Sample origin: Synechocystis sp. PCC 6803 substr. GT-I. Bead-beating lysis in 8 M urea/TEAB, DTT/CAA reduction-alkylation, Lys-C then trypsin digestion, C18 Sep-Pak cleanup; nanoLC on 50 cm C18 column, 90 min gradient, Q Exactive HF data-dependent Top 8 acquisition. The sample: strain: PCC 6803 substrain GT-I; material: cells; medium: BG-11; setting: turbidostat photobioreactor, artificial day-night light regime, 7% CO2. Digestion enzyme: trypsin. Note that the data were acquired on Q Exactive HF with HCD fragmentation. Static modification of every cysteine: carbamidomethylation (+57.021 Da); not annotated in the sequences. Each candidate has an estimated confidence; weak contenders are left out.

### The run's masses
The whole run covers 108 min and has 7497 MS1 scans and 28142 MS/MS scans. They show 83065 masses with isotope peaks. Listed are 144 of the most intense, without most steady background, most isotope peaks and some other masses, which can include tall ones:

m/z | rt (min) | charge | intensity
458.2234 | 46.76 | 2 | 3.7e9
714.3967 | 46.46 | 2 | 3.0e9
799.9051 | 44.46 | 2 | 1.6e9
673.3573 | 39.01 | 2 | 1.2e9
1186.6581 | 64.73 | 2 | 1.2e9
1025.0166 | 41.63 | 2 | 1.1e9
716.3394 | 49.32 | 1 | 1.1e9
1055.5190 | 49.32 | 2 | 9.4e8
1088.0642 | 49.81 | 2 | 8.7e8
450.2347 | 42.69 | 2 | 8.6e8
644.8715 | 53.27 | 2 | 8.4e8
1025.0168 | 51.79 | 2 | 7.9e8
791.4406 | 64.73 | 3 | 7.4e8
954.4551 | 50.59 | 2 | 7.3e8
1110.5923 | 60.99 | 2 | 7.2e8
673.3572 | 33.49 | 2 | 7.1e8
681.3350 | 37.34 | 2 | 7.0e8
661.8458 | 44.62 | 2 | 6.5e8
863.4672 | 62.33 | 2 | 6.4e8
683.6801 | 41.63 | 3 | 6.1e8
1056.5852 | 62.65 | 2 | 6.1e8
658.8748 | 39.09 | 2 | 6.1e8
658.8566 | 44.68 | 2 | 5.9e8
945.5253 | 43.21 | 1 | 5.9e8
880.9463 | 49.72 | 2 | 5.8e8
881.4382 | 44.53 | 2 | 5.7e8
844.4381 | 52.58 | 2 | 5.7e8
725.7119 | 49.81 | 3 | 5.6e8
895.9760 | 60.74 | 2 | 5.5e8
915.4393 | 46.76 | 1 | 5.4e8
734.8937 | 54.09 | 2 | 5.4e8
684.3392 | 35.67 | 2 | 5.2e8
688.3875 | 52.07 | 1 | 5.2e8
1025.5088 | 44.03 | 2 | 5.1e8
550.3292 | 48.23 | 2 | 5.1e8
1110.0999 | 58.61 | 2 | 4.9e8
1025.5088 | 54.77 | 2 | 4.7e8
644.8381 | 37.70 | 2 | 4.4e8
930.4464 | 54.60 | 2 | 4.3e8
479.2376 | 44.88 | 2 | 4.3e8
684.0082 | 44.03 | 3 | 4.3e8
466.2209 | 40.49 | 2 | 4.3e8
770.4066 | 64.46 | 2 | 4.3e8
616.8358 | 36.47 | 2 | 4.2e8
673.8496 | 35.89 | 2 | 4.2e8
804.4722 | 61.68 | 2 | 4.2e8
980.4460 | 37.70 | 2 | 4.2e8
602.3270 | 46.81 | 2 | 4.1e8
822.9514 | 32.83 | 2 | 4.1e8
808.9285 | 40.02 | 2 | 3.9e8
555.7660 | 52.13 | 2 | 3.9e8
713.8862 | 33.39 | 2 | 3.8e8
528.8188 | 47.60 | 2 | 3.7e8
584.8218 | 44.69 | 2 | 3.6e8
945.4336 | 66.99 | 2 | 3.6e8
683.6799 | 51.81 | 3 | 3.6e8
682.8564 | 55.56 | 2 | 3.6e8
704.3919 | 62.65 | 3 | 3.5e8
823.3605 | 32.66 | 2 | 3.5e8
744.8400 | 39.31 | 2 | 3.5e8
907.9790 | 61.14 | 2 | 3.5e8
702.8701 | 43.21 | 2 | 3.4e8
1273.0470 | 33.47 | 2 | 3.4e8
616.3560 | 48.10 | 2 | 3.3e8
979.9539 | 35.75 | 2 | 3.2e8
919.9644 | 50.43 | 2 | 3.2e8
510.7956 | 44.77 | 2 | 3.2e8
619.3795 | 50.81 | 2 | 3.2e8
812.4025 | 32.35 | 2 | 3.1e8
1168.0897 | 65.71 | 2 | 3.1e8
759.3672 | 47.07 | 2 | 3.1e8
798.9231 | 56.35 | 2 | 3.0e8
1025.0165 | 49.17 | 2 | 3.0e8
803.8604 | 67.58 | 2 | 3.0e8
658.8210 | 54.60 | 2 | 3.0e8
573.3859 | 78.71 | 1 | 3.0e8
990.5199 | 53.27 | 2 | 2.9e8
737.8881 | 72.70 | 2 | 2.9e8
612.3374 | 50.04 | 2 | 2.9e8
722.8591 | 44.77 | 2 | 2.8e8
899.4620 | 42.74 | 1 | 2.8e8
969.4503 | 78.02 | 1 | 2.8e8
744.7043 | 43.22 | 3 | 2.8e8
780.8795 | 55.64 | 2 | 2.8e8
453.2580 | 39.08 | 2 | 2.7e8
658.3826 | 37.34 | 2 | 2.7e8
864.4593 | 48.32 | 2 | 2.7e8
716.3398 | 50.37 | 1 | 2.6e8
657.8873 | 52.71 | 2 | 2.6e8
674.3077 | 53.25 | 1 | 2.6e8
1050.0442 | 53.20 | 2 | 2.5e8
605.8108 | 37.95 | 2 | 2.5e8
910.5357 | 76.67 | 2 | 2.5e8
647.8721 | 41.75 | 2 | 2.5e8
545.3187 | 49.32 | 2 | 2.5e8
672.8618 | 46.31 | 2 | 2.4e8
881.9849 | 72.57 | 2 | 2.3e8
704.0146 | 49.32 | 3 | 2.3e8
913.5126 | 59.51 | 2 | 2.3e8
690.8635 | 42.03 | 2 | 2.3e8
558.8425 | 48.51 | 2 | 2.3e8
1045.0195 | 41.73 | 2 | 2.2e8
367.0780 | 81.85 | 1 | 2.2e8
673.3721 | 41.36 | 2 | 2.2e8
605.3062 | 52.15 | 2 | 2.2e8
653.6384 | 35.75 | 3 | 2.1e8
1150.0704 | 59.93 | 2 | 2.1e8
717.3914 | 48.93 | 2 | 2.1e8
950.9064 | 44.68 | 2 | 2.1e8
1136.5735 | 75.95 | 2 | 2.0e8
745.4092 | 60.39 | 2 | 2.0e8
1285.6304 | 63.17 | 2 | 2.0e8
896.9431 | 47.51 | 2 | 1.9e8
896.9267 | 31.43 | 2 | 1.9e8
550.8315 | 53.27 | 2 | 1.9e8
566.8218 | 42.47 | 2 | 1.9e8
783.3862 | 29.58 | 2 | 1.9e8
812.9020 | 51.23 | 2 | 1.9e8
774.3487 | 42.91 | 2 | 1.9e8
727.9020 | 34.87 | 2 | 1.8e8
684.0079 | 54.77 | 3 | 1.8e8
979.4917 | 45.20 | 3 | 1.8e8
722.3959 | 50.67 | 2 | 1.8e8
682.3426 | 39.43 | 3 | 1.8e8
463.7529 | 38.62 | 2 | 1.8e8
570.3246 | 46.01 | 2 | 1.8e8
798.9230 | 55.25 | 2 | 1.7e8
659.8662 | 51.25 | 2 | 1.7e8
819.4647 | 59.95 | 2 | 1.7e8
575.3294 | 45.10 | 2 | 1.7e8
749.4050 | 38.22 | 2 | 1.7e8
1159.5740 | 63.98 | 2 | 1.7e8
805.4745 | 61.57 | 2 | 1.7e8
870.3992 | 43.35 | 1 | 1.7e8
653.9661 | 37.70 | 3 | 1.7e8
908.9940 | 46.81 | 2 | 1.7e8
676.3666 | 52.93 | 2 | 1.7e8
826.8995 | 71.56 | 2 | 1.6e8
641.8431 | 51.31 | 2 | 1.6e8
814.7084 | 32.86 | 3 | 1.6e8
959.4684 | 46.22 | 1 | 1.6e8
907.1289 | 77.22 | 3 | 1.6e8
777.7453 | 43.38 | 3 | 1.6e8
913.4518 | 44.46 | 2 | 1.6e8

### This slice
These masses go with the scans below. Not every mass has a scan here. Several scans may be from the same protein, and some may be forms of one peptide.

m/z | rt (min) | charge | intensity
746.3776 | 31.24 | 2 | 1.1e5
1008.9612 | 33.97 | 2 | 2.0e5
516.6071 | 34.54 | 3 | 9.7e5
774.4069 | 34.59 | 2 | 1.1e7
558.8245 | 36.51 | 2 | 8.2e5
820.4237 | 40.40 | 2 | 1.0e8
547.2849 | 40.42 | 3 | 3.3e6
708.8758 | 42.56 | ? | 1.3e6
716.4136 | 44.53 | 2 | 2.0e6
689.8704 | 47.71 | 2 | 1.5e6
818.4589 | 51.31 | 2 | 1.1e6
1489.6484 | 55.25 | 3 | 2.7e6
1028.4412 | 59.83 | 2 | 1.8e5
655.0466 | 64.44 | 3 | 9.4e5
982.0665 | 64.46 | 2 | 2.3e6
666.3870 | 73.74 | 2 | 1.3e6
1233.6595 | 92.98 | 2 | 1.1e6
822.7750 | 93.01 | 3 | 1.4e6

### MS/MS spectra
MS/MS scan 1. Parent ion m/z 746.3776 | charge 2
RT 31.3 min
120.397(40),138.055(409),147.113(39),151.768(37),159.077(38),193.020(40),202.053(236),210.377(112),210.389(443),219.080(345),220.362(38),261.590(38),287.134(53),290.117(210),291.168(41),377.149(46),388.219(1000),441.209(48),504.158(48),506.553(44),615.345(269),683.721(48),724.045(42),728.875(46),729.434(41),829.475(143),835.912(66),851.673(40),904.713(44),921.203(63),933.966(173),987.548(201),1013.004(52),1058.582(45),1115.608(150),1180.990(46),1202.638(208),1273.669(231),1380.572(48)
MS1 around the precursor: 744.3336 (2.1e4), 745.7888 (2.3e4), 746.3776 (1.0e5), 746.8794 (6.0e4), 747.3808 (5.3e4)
Call: AM[+15.9949]ASGASATIGGIPGSK, very strong
From: Serine/threonine-protein kinase D (spkD, P54735)
Labelled peaks: 388.22 is y4, 219.08 is b2, 615.35 is y7, 1273.67 is y15, 290.12 is b3, 1202.64 is y14, 987.55 is y11, 1115.61 is y13, 829.48 is y9, 287.13 is int. ASGA, 441.21 is b6-CH4SO, 377.15 is b4, 1058.58 is y12, 291.17 is y3, 147.11 is y1, 159.08 is int. AS

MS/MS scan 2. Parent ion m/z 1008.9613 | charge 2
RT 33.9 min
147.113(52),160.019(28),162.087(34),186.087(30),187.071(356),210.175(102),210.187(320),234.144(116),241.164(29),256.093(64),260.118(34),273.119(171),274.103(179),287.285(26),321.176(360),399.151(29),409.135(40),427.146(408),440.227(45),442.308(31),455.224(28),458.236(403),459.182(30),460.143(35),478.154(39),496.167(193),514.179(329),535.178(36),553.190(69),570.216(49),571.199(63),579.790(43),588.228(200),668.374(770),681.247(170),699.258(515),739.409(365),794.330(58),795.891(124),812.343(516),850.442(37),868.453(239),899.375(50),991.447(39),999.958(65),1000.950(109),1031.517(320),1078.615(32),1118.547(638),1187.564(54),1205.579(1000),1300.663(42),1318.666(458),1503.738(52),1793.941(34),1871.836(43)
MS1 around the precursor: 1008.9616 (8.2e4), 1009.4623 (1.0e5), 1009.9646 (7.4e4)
Call: [-17.0265]-QEGESGQISSYEAPIHSSK, very strong
From: Large ribosomal subunit protein uL24 (rplX, P73309)
Labelled peaks: 1205.58 is y11, 668.37 is y6, 1118.55 is y10, 812.34 is b8, 699.26 is b7, 1318.67 is y12, 427.15 is b4, 458.24 is y4, 739.41 is y7, 321.18 is y3, 187.07 is int. EG, 514.18 is b5, 1031.52 is y9, 868.45 is y8, 496.17 is b5-H2O, 274.10 is int. GES, 273.12 is int. SGQ, 681.25 is b7-H2O, 795.89 is y15^2+, 234.14 is y2, 553.19 is b6-H2O, 999.96 is parent-H2O^2+, 256.09 is int. GES-H2O, 571.20 is b6, 794.33 is b8-H2O, 1187.56 is y11-H2O, 147.11 is y1, 1503.74 is y14, 899.38 is b9, 440.23 is y4-H2O, 1300.66 is y12-H2O, 409.14 is b4-H2O, 850.44 is y8-H2O, 186.09 is int. GQ, 399.15 is a4

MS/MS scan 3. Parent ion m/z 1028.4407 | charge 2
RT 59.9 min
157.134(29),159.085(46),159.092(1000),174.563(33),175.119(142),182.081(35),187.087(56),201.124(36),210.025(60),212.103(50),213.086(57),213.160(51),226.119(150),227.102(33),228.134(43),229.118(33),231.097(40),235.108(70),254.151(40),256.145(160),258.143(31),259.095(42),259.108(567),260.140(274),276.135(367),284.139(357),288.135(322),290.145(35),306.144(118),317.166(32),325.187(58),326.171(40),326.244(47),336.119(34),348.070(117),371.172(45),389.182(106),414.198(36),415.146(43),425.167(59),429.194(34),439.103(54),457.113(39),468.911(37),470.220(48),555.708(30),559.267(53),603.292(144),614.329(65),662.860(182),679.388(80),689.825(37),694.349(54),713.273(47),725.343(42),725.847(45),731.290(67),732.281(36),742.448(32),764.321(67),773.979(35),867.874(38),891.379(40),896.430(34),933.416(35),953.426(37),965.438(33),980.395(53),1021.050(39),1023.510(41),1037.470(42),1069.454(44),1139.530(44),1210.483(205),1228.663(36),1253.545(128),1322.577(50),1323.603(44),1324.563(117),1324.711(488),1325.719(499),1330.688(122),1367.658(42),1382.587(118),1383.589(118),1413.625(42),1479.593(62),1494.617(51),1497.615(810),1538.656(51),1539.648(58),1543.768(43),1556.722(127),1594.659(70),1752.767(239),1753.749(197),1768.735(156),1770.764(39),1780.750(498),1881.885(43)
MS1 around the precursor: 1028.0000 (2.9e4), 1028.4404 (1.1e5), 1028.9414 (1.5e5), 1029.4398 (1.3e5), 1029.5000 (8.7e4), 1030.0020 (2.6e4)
Call: TWTETDFRTDEDPWWA, very strong
From: Cytochrome b6-f complex iron-sulfur subunit 2 (petC2, P26290)
Labelled peaks: 159.09 is imm. W, 1497.62 is b12, 1780.75 is b14, 276.14 is y2, 288.14 is b2, 260.14 is a2, 1768.74 is y14, 1253.55 is b10, 1383.59 is b11 13C, 1382.59 is b11, 389.18 is b3, 1594.66 is b13, 1479.59 is b12-H2O, 1539.65 is y12 13C, 559.27 is y4, 1538.66 is y12, 1322.58 is y10, 470.22 is int. PWW, 371.17 is b3-H2O, 1037.47 is b8

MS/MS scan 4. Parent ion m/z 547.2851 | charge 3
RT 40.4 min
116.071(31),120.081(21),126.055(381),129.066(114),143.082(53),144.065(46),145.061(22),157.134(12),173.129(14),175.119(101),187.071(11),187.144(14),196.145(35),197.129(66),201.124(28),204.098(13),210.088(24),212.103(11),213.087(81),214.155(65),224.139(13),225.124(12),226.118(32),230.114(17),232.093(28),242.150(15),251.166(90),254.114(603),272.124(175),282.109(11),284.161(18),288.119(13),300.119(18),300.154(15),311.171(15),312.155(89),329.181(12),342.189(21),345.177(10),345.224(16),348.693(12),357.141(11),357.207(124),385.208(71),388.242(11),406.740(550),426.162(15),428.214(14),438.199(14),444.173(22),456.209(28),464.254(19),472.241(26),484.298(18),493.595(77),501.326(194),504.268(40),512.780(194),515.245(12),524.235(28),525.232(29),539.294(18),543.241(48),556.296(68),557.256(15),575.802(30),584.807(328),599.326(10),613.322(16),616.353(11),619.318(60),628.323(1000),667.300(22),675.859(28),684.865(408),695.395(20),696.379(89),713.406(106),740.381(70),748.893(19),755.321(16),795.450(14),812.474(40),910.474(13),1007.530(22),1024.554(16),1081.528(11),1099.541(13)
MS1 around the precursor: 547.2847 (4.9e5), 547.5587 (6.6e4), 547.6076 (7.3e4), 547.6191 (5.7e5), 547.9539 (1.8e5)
Call: [+42.0106]-TQISGSPDVPDLGRR, very strong
From: Cytochrome b6-f complex iron-sulfur subunit 2 (petC2, P26290)
Labelled peaks: 628.32 is y12^2+, 254.11 is b2-H2O, 406.74 is y7^2+, 684.87 is y13^2+, 584.81 is y11^2+, 501.33 is y4, 512.78 is y9^2+, 272.12 is b2, 357.21 is y6^2+, 713.41 is y6, 175.12 is y1, 251.17 is y4^2+, 696.38 is y6-NH3, 312.16 is int. PDV, 213.09 is int. PD, 385.21 is b3, 740.38 is y14-NH3^2+, 556.30 is y10^2+, 197.13 is int. VP, 214.16 is int. QI-CO, 619.32 is y12-H2O^2+, 144.07 is b1, 504.27 is y9-NH3^2+, 812.47 is y7, 116.07 is a1, 575.80 is y11-H2O^2+, 232.09 is int. SGS, 675.86 is y13-H2O^2+, 524.24 is int. PDVPD, 201.12 is int. IS, 472.24 is b4, 1007.53 is y9-NH3, 145.06 is int. SG, 695.40 is y6-H2O, 748.89 is y14^2+, 464.25 is y8^2+, 539.29 is int. PDLGR, 484.30 is y4-NH3, 300.12 is int. SPD, 1024.55 is y9, 311.17 is int. QIS-H2O, 242.15 is int. QI, 795.45 is y7-NH3, 173.13 is int. IS-CO, 910.47 is y8-NH3, 329.18 is int. QIS, 348.69 is y6-NH3^2+, 282.11 is int. SPD-H2O, 357.14 is int. GSPD, 616.35 is y5, 388.24 is y3, 599.33 is y5-NH3, 345.18 is int. ISGS

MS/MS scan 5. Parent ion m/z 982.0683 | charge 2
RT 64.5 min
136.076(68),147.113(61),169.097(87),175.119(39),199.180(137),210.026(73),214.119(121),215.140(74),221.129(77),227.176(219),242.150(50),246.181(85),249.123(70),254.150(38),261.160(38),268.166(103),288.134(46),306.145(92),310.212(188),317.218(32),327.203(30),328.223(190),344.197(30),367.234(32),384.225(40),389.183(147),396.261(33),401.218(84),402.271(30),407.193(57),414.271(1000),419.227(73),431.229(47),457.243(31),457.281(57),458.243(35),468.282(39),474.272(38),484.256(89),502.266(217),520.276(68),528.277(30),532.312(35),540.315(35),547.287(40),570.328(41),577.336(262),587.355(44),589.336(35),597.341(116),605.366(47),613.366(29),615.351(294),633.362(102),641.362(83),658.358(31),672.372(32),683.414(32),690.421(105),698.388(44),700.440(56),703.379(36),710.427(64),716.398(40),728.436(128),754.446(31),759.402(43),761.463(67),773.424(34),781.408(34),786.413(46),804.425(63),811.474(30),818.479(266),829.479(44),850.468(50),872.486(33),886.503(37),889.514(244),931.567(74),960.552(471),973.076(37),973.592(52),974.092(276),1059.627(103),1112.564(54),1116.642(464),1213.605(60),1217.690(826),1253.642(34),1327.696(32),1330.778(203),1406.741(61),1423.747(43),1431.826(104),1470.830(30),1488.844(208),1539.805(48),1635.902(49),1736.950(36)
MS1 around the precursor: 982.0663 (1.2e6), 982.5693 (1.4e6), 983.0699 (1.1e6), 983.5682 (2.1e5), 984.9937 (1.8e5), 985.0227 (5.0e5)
Call: LLTFGTITGVAAGALYPAVK, very strong
From: Cytochrome b6-f complex iron-sulfur subunit 2 (petC2, P26290)
Labelled peaks: 414.27 is y4, 1217.69 is y13, 960.55 is y10, 1116.64 is y12, 615.35 is b6-H2O, 818.48 is y8, 577.34 is y5, 889.51 is y9, 227.18 is b2, 1488.84 is y16, 1330.78 is y14, 328.22 is b3, 310.21 is b3-H2O, 199.18 is a2, 728.44 is b7-H2O, 690.42 is y6, 1431.83 is y15, 1059.63 is y11, 268.17 is int. PAV, 633.36 is b6, 306.15 is int. TFG, 169.10 is int. PA, 246.18 is y2, 221.13 is int. TF-CO, 215.14 is int. LT, 419.23 is int. LTFG, 249.12 is int. TF, 136.08 is imm. Y, 761.46 is y7, 147.11 is y1, 407.19 is int. TFGT, 457.28 is b4-H2O, 242.15 is int. VAA, 1635.90 is y17, 605.37 is a6, 431.23 is int. YPAV, 288.13 is int. TFG-H2O, 829.48 is b8-H2O, 886.50 is b9-H2O, 1736.95 is y18, 532.31 is b5, 396.26 is y4-H2O, 872.49 is y9-NH3, 317.22 is y3, 1470.83 is y16-H2O

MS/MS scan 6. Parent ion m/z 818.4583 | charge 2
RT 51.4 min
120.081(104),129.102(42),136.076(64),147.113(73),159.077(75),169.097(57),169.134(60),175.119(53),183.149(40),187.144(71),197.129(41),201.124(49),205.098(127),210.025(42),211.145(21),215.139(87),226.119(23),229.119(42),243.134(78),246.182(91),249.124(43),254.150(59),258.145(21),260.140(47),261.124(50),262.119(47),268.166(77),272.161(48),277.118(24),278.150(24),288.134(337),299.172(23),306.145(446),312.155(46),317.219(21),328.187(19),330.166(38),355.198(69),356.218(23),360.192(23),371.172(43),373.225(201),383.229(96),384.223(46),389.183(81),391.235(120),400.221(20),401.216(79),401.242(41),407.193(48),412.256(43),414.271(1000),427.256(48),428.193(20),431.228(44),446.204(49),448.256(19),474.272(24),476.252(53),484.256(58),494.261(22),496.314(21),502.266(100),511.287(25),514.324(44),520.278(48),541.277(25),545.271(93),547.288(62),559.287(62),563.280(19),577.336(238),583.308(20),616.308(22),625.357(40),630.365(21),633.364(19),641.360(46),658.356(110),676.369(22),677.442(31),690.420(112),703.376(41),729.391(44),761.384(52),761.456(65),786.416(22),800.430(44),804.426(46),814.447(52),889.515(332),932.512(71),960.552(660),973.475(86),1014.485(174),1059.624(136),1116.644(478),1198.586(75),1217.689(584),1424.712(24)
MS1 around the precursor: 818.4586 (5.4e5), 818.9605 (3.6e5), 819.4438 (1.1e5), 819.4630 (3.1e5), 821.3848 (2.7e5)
Compared with scan 5, this peptide measures about 327.22 Da lighter. Recurring here: that scan's y5, y6, y7, y9, y10, y11, y12 and y13. Moved by the same mass: scan 5's b5 to 205.10 (b2 here), b6 to 306.15 (b3 here).
Call: FGTITGVAAGALYPAVK, very strong
From: Cytochrome b6-f complex iron-sulfur subunit 2 (petC2, P26290)
Labelled peaks: 414.27 is y4, 960.55 is y10, 1217.69 is y13, 1116.64 is y12, 306.15 is b3, 288.13 is b3-H2O, 889.52 is y9, 577.34 is y5, 1059.62 is y11, 205.10 is b2, 690.42 is y6, 658.36 is b7-H2O, 120.08 is imm. F, 502.27 is b5-H2O, 246.18 is y2, 215.14 is int. TI, 401.22 is b4-H2O, 268.17 is int. PAV, 159.08 is int. GT, 147.11 is y1, 187.14 is int. TI-CO, 761.46 is y7, 136.08 is imm. Y, 559.29 is b6-H2O, 254.15 is int. GTI-H2O, 169.10 is int. PA, 261.12 is int. YP, 520.28 is b5, 272.16 is int. GTI, 800.43 is b9-H2O, 729.39 is b8-H2O, 431.23 is int. YPAV, 129.10 is y1-H2O, 197.13 is int. TI-H2O, 278.15 is a3, 299.17 is int. GVAA, 676.37 is b7, 317.22 is y3, 258.15 is int. TGV

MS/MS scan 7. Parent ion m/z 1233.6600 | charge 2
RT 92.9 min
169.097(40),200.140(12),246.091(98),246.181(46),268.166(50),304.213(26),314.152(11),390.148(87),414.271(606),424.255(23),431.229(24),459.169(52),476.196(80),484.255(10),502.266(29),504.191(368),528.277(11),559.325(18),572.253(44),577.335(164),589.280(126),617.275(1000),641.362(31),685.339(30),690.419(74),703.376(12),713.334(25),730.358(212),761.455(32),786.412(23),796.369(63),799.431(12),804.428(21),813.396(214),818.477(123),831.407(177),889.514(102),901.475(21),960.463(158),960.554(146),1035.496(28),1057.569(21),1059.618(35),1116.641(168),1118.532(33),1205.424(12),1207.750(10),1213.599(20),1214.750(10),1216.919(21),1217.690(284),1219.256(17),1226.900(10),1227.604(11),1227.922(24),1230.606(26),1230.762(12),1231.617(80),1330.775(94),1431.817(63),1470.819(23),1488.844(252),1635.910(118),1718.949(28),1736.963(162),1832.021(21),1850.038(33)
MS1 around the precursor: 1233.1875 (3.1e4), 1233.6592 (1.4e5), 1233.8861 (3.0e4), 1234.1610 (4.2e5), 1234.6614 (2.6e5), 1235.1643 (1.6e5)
Relative to scan 5, this peptide measures about 503.18 Da heavier. The peaks in common include that scan's y11, y12, y13, y14, y15, y16, y17 and y18. Moved by the same mass: scan 5's b2 to 730.36 (b6 here), b3 to 831.41 (b7 here), b5 to 1035.50 (b9 here).
Call: [-17.0265]-QFMNLLTFGTITGVAAGALYPAVK, very strong
From: Cytochrome b6-f complex iron-sulfur subunit 2 (petC2, P26290)
Labelled peaks: 617.28 is b5, 414.27 is y4, 504.19 is b4, 1217.69 is y13, 1488.84 is y16, 813.40 is b7-H2O, 730.36 is b6, 831.41 is b7, 1116.64 is y12, 577.34 is y5, 1736.96 is y18, 960.46 is b8-H2O, 960.55 is y10, 589.28 is a5, 818.48 is y8, 1635.91 is y17, 889.51 is y9, 246.09 is int. MN, 1330.78 is y14, 390.15 is b3, 476.20 is a4, 1231.62 is b11-H2O, 690.42 is y6, 1431.82 is y15, 268.17 is int. PAV, 246.18 is y2, 169.10 is int. PA, 1059.62 is y11, 1118.53 is b10-H2O, 1850.04 is y19, 761.46 is y7, 1718.95 is y18-H2O, 1035.50 is b9, 713.33 is b6-NH3, 431.23 is int. YPAV, 1470.82 is y16-H2O, 1832.02 is y19-H2O

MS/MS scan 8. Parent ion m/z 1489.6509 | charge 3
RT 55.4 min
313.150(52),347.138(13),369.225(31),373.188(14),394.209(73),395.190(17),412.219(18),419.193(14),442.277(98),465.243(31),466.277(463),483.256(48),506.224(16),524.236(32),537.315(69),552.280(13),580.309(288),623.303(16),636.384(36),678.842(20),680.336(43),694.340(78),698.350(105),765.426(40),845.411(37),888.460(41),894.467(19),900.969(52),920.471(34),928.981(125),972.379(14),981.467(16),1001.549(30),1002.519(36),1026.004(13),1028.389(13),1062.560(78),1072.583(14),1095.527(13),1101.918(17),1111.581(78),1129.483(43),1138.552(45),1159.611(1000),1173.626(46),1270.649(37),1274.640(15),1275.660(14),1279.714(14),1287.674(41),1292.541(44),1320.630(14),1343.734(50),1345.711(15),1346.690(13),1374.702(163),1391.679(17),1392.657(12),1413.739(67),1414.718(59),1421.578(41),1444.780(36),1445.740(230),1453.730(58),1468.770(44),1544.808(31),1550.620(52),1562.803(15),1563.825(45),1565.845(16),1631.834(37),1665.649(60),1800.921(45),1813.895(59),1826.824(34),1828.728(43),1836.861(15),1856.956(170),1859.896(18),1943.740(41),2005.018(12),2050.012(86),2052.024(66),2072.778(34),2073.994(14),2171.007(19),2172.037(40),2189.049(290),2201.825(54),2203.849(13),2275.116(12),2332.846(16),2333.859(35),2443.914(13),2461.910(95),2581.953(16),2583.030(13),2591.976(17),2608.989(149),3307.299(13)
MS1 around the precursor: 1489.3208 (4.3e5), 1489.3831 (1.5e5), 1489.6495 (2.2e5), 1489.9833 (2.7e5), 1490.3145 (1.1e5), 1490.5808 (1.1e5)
Call: DFVGISEHDEYEEDYDEEMEFPQSVASQPPAEEVAPPPR via the M+2 peak, very strong
From: Cell division protein SepF (sepF, P73376)
Labelled peaks: 1159.61 is y11, 466.28 is y4, 580.31 is y11^2+, 1445.74 is y14, 1856.96 is y18, 1374.70 is y13, 2608.99 is b21, 928.98 is y18^2+, 2461.91 is b20, 1062.56 is y10, 394.21 is int. QPPA, 537.32 is y5, 1665.65 is b14, 2201.83 is b18, 313.15 is int. PQS, 1550.62 is b13, 483.26 is y9^2+, 1292.54 is b11, 1828.73 is b15, 1129.48 is b10, 1943.74 is b16, 1421.58 is b12, 1287.67 is y12, 765.43 is y7, 1631.83 is y16, 1270.65 is y12-NH3, 636.38 is y6, 1002.52 is y19^2+, 2333.86 is b19 13C, 2072.78 is b17, 920.47 is y18-NH3^2+, 524.24 is int. PPAEE, 369.23 is y3, 1544.81 is y15, 678.84 is y13-H2O^2+, 894.47 is y8, 412.22 is int. PQSV, 395.19 is int. PPAE, 2332.85 is b19, 623.30 is int. PPAEEV, 972.38 is b16^2+, 419.19 is b4, 373.19 is int. FPQ, 2443.91 is b20-H2O

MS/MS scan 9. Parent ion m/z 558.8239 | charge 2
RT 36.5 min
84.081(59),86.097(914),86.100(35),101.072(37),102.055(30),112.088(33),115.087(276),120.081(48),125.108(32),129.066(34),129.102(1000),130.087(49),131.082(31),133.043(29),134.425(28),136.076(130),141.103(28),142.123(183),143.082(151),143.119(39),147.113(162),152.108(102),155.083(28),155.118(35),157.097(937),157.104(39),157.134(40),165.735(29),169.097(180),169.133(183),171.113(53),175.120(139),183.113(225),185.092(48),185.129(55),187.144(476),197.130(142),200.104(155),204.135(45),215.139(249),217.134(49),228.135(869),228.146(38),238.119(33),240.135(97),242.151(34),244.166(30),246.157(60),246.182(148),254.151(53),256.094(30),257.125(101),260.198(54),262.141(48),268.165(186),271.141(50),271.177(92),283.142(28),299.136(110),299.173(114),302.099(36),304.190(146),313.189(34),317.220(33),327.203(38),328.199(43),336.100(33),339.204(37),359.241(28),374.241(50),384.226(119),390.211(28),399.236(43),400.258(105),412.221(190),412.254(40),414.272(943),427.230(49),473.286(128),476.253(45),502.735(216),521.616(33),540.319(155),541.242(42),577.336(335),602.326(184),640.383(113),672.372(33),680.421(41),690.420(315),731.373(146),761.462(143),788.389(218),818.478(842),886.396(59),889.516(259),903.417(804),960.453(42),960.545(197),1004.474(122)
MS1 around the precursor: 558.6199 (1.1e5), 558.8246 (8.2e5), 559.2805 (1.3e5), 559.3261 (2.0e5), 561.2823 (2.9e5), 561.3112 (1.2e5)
Compared with scan 6, the neutral mass is about 519.27 Da lighter. Recurring here: scan 6's y2, y3, y4, y5, y6, y7, y9 and y10. Shifted by that mass: that scan's b7 to 157.10 (b2 here).
Call: GVAAGALYPAVK, very strong
From: Cytochrome b6-f complex iron-sulfur subunit 2 (petC2, P26290)
Labelled peaks: 129.10 is a2, 414.27 is y4, 157.10 is b2, 86.10 is imm. L/I, 228.14 is b3, 818.48 is y8, 577.34 is y5, 690.42 is y6, 115.09 is int. AA-CO, 889.52 is y9, 960.55 is y10, 268.17 is int. PAV, 169.10 is int. PA, 147.11 is y1, 200.10 is int. AAG, 540.32 is b7, 143.08 is int. AA, 246.18 is y2, 761.46 is y7, 136.08 is imm. Y, 299.17 is b4, 271.18 is a4, 84.08 is imm. K-NH3, 185.13 is int. AL, 171.11 is int. VA, 271.14 is int. AAGA, 427.23 is b6, 130.09 is y1-NH3, 399.24 is a6, 157.13 is int. AL-CO, 143.12 is int. VA-CO, 101.07 is int. AG-CO, 242.15 is int. VAA, 129.07 is int. AG, 313.19 is int. AGAL, 317.22 is y3, 141.10 is int. PA-CO

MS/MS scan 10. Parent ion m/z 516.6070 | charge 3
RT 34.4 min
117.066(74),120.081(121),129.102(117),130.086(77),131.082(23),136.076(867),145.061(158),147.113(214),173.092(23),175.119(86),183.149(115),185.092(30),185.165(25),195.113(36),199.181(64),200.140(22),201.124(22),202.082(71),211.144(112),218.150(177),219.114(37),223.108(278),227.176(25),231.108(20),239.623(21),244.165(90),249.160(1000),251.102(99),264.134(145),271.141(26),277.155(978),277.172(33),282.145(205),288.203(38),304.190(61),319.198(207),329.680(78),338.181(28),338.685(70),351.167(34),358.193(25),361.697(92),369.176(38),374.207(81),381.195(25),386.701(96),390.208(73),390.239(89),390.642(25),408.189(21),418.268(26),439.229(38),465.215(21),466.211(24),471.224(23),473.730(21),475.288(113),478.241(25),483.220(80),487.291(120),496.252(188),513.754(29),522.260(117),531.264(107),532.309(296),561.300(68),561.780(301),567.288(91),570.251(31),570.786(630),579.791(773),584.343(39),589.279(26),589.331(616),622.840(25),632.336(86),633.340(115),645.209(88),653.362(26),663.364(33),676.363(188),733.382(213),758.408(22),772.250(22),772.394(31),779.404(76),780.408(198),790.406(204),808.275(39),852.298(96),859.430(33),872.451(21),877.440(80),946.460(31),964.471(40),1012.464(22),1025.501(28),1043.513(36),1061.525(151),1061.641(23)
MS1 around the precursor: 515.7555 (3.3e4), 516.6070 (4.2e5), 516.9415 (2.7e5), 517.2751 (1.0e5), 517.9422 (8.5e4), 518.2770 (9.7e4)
Call: YLIPPSSGGSGGGVTAK, very strong
From: Cytochrome b6-f complex iron-sulfur subunit 2 (petC2, P26290)
Labelled peaks: 249.16 is a2, 277.16 is b2, 136.08 is imm. Y, 579.79 is y14^2+, 570.79 is y14-H2O^2+, 589.33 is y7, 532.31 is y6, 147.11 is y1, 733.38 is y9, 319.20 is y3, 282.15 is int. PPS, 790.41 is y10, 676.36 is y8, 218.15 is y2, 145.06 is int. SG, 1061.53 is y13, 264.13 is int. PPS-H2O, 487.29 is b4, 522.26 is y13-H2O^2+, 129.10 is y1-H2O, 183.15 is int. IP-CO, 475.29 is y5, 211.14 is int. IP, 531.26 is y13^2+, 386.70 is y10-H2O^2+, 390.24 is b3, 877.44 is y11, 483.22 is int. PPSSGG, 329.68 is y8-H2O^2+, 130.09 is y1-NH3, 117.07 is int. SG-CO, 202.08 is int. SGG, 338.69 is y8^2+, 199.18 is int. LI-CO, 964.47 is y12, 584.34 is b5, 369.18 is int. PPSS, 195.11 is int. PP, 1043.51 is y13-H2O, 859.43 is y11-H2O, 946.46 is y12-H2O, 772.39 is y10-H2O, 185.09 is int. PS, 418.27 is y4, 653.36 is b6-H2O, 271.14 is int. GGGV, 358.19 is y9-H2O^2+, 227.18 is int. LI, 173.09 is int. TA, 201.12 is y2-NH3, 200.14 is y2-H2O, 758.41 is b7, 473.73 is y12-H2O^2+, 872.45 is b9

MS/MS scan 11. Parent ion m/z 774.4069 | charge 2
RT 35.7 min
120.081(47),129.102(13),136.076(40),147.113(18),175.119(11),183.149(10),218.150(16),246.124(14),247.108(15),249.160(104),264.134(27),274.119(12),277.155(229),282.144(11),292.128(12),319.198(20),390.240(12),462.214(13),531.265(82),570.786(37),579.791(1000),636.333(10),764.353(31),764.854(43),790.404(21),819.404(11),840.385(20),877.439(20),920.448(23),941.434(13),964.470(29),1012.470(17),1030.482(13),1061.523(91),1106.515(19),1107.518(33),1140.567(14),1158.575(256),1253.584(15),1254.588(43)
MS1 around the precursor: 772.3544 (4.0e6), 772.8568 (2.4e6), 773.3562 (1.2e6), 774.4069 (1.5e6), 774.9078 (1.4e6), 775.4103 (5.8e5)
Same neutral mass as scan 10, in a different charge state. The peaks in common include scan 10's y2, y3, y10, y11, y12, y13, y13^2+ and y14^2+.
Call: YLIPPSSGGSGGGVTAK, very strong
From: Cytochrome b6-f complex iron-sulfur subunit 2 (petC2, P26290)
Labelled peaks: 579.79 is y14^2+, 1158.58 is y14, 277.16 is b2, 249.16 is a2, 1061.52 is y13, 531.27 is y13^2+, 136.08 is imm. Y, 570.79 is y14-H2O^2+, 964.47 is y12, 264.13 is int. PPS-H2O, 790.40 is y10, 877.44 is y11, 319.20 is y3, 147.11 is y1, 218.15 is y2, 1140.57 is y14-H2O, 129.10 is y1-H2O, 390.24 is b3, 282.14 is int. PPS, 636.33 is y15^2+

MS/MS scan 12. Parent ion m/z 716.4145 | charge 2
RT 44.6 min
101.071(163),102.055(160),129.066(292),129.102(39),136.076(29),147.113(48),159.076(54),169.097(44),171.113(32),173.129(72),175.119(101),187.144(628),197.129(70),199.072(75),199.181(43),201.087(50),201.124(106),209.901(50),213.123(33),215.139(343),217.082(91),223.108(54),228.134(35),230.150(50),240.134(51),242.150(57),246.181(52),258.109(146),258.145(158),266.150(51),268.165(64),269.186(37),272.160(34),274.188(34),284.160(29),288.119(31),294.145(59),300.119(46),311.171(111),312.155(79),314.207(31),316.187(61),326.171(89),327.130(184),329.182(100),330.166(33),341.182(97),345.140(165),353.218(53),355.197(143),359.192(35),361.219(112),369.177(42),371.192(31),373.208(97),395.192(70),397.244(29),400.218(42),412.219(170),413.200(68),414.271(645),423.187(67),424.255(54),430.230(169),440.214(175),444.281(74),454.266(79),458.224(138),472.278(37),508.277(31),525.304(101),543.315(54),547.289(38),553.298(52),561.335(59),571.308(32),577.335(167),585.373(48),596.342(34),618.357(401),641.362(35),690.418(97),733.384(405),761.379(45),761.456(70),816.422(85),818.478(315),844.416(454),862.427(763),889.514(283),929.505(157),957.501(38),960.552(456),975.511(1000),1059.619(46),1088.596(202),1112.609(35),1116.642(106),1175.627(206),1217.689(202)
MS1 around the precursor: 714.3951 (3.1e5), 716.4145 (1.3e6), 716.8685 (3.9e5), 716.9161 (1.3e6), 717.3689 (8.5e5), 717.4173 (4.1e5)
Relative to scan 6, this peptide measures about 204.09 Da lighter. The peaks in common include scan 6's y5, y6, y7, y9, y10, y11, y12 and y13. Shifted by that mass: that scan's b5 to 316.19 (b3 here), b7 to 472.28 (b5 here).
Call: TITGVAAGALYPAVK, very strong
From: Cytochrome b6-f complex iron-sulfur subunit 2 (petC2, P26290)
Labelled peaks: 414.27 is y4, 187.14 is a2, 960.55 is y10, 215.14 is b2, 818.48 is y8, 889.51 is y9, 1217.69 is y13, 577.34 is y5, 258.15 is int. TGV, 355.20 is b4-H2O, 1116.64 is y12, 525.30 is b6-H2O, 329.18 is int. TGVA, 373.21 is b4, 690.42 is y6, 454.27 is b5-H2O, 444.28 is a5, 761.46 is y7, 197.13 is b2-H2O, 268.17 is int. PAV, 316.19 is b3, 242.15 is int. VAA, 543.32 is b6, 246.18 is y2, 240.13 is int. TGV-H2O, 147.11 is y1, 1059.62 is y11, 129.10 is y1-H2O, 472.28 is b5, 228.13 is int. GVA, 596.34 is b7-H2O, 272.16 is int. ITG, 136.08 is imm. Y, 397.24 is y4-NH3

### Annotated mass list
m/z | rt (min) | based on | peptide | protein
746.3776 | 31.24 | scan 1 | AM[+15.9949]ASGASATIGGIPGSK | spkD
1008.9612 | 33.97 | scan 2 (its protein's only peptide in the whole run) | [-17.0265]-QEGESGQISSYEAPIHSSK | rplX (rests on one peptide)
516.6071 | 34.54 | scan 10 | YLIPPSSGGSGGGVTAK | petC2
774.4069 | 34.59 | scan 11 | YLIPPSSGGSGGGVTAK | petC2
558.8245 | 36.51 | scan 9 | GVAAGALYPAVK | petC2
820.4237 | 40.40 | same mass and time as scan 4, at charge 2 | [+42.0106]-TQISGSPDVPDLGRR | petC2
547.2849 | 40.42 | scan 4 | [+42.0106]-TQISGSPDVPDLGRR | petC2
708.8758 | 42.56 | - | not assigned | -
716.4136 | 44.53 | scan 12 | TITGVAAGALYPAVK | petC2
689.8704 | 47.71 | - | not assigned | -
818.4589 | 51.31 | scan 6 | FGTITGVAAGALYPAVK | petC2
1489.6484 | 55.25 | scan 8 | DFVGISEHDEYEEDYDEEMEFPQSVASQPPAEEVAPPPR via the M+2 peak | sepF
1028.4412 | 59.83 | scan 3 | TWTETDFRTDEDPWWA | petC2
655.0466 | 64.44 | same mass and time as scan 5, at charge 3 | LLTFGTITGVAAGALYPAVK | petC2
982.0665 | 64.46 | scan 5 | LLTFGTITGVAAGALYPAVK | petC2
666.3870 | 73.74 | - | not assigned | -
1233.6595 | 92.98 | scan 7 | [-17.0265]-QFMNLLTFGTITGVAAGALYPAVK | petC2
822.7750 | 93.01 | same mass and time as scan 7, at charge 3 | [-17.0265]-QFMNLLTFGTITGVAAGALYPAVK | petC2

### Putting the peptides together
- Scans 3, 4, 5, 6, 7, 9, 10, 11 and 12: 8 peptides of Cytochrome b6-f complex iron-sulfur subunit 2 (petC2, P26290). These scans cover residues 2-57 and 165-180 of its 180 residues.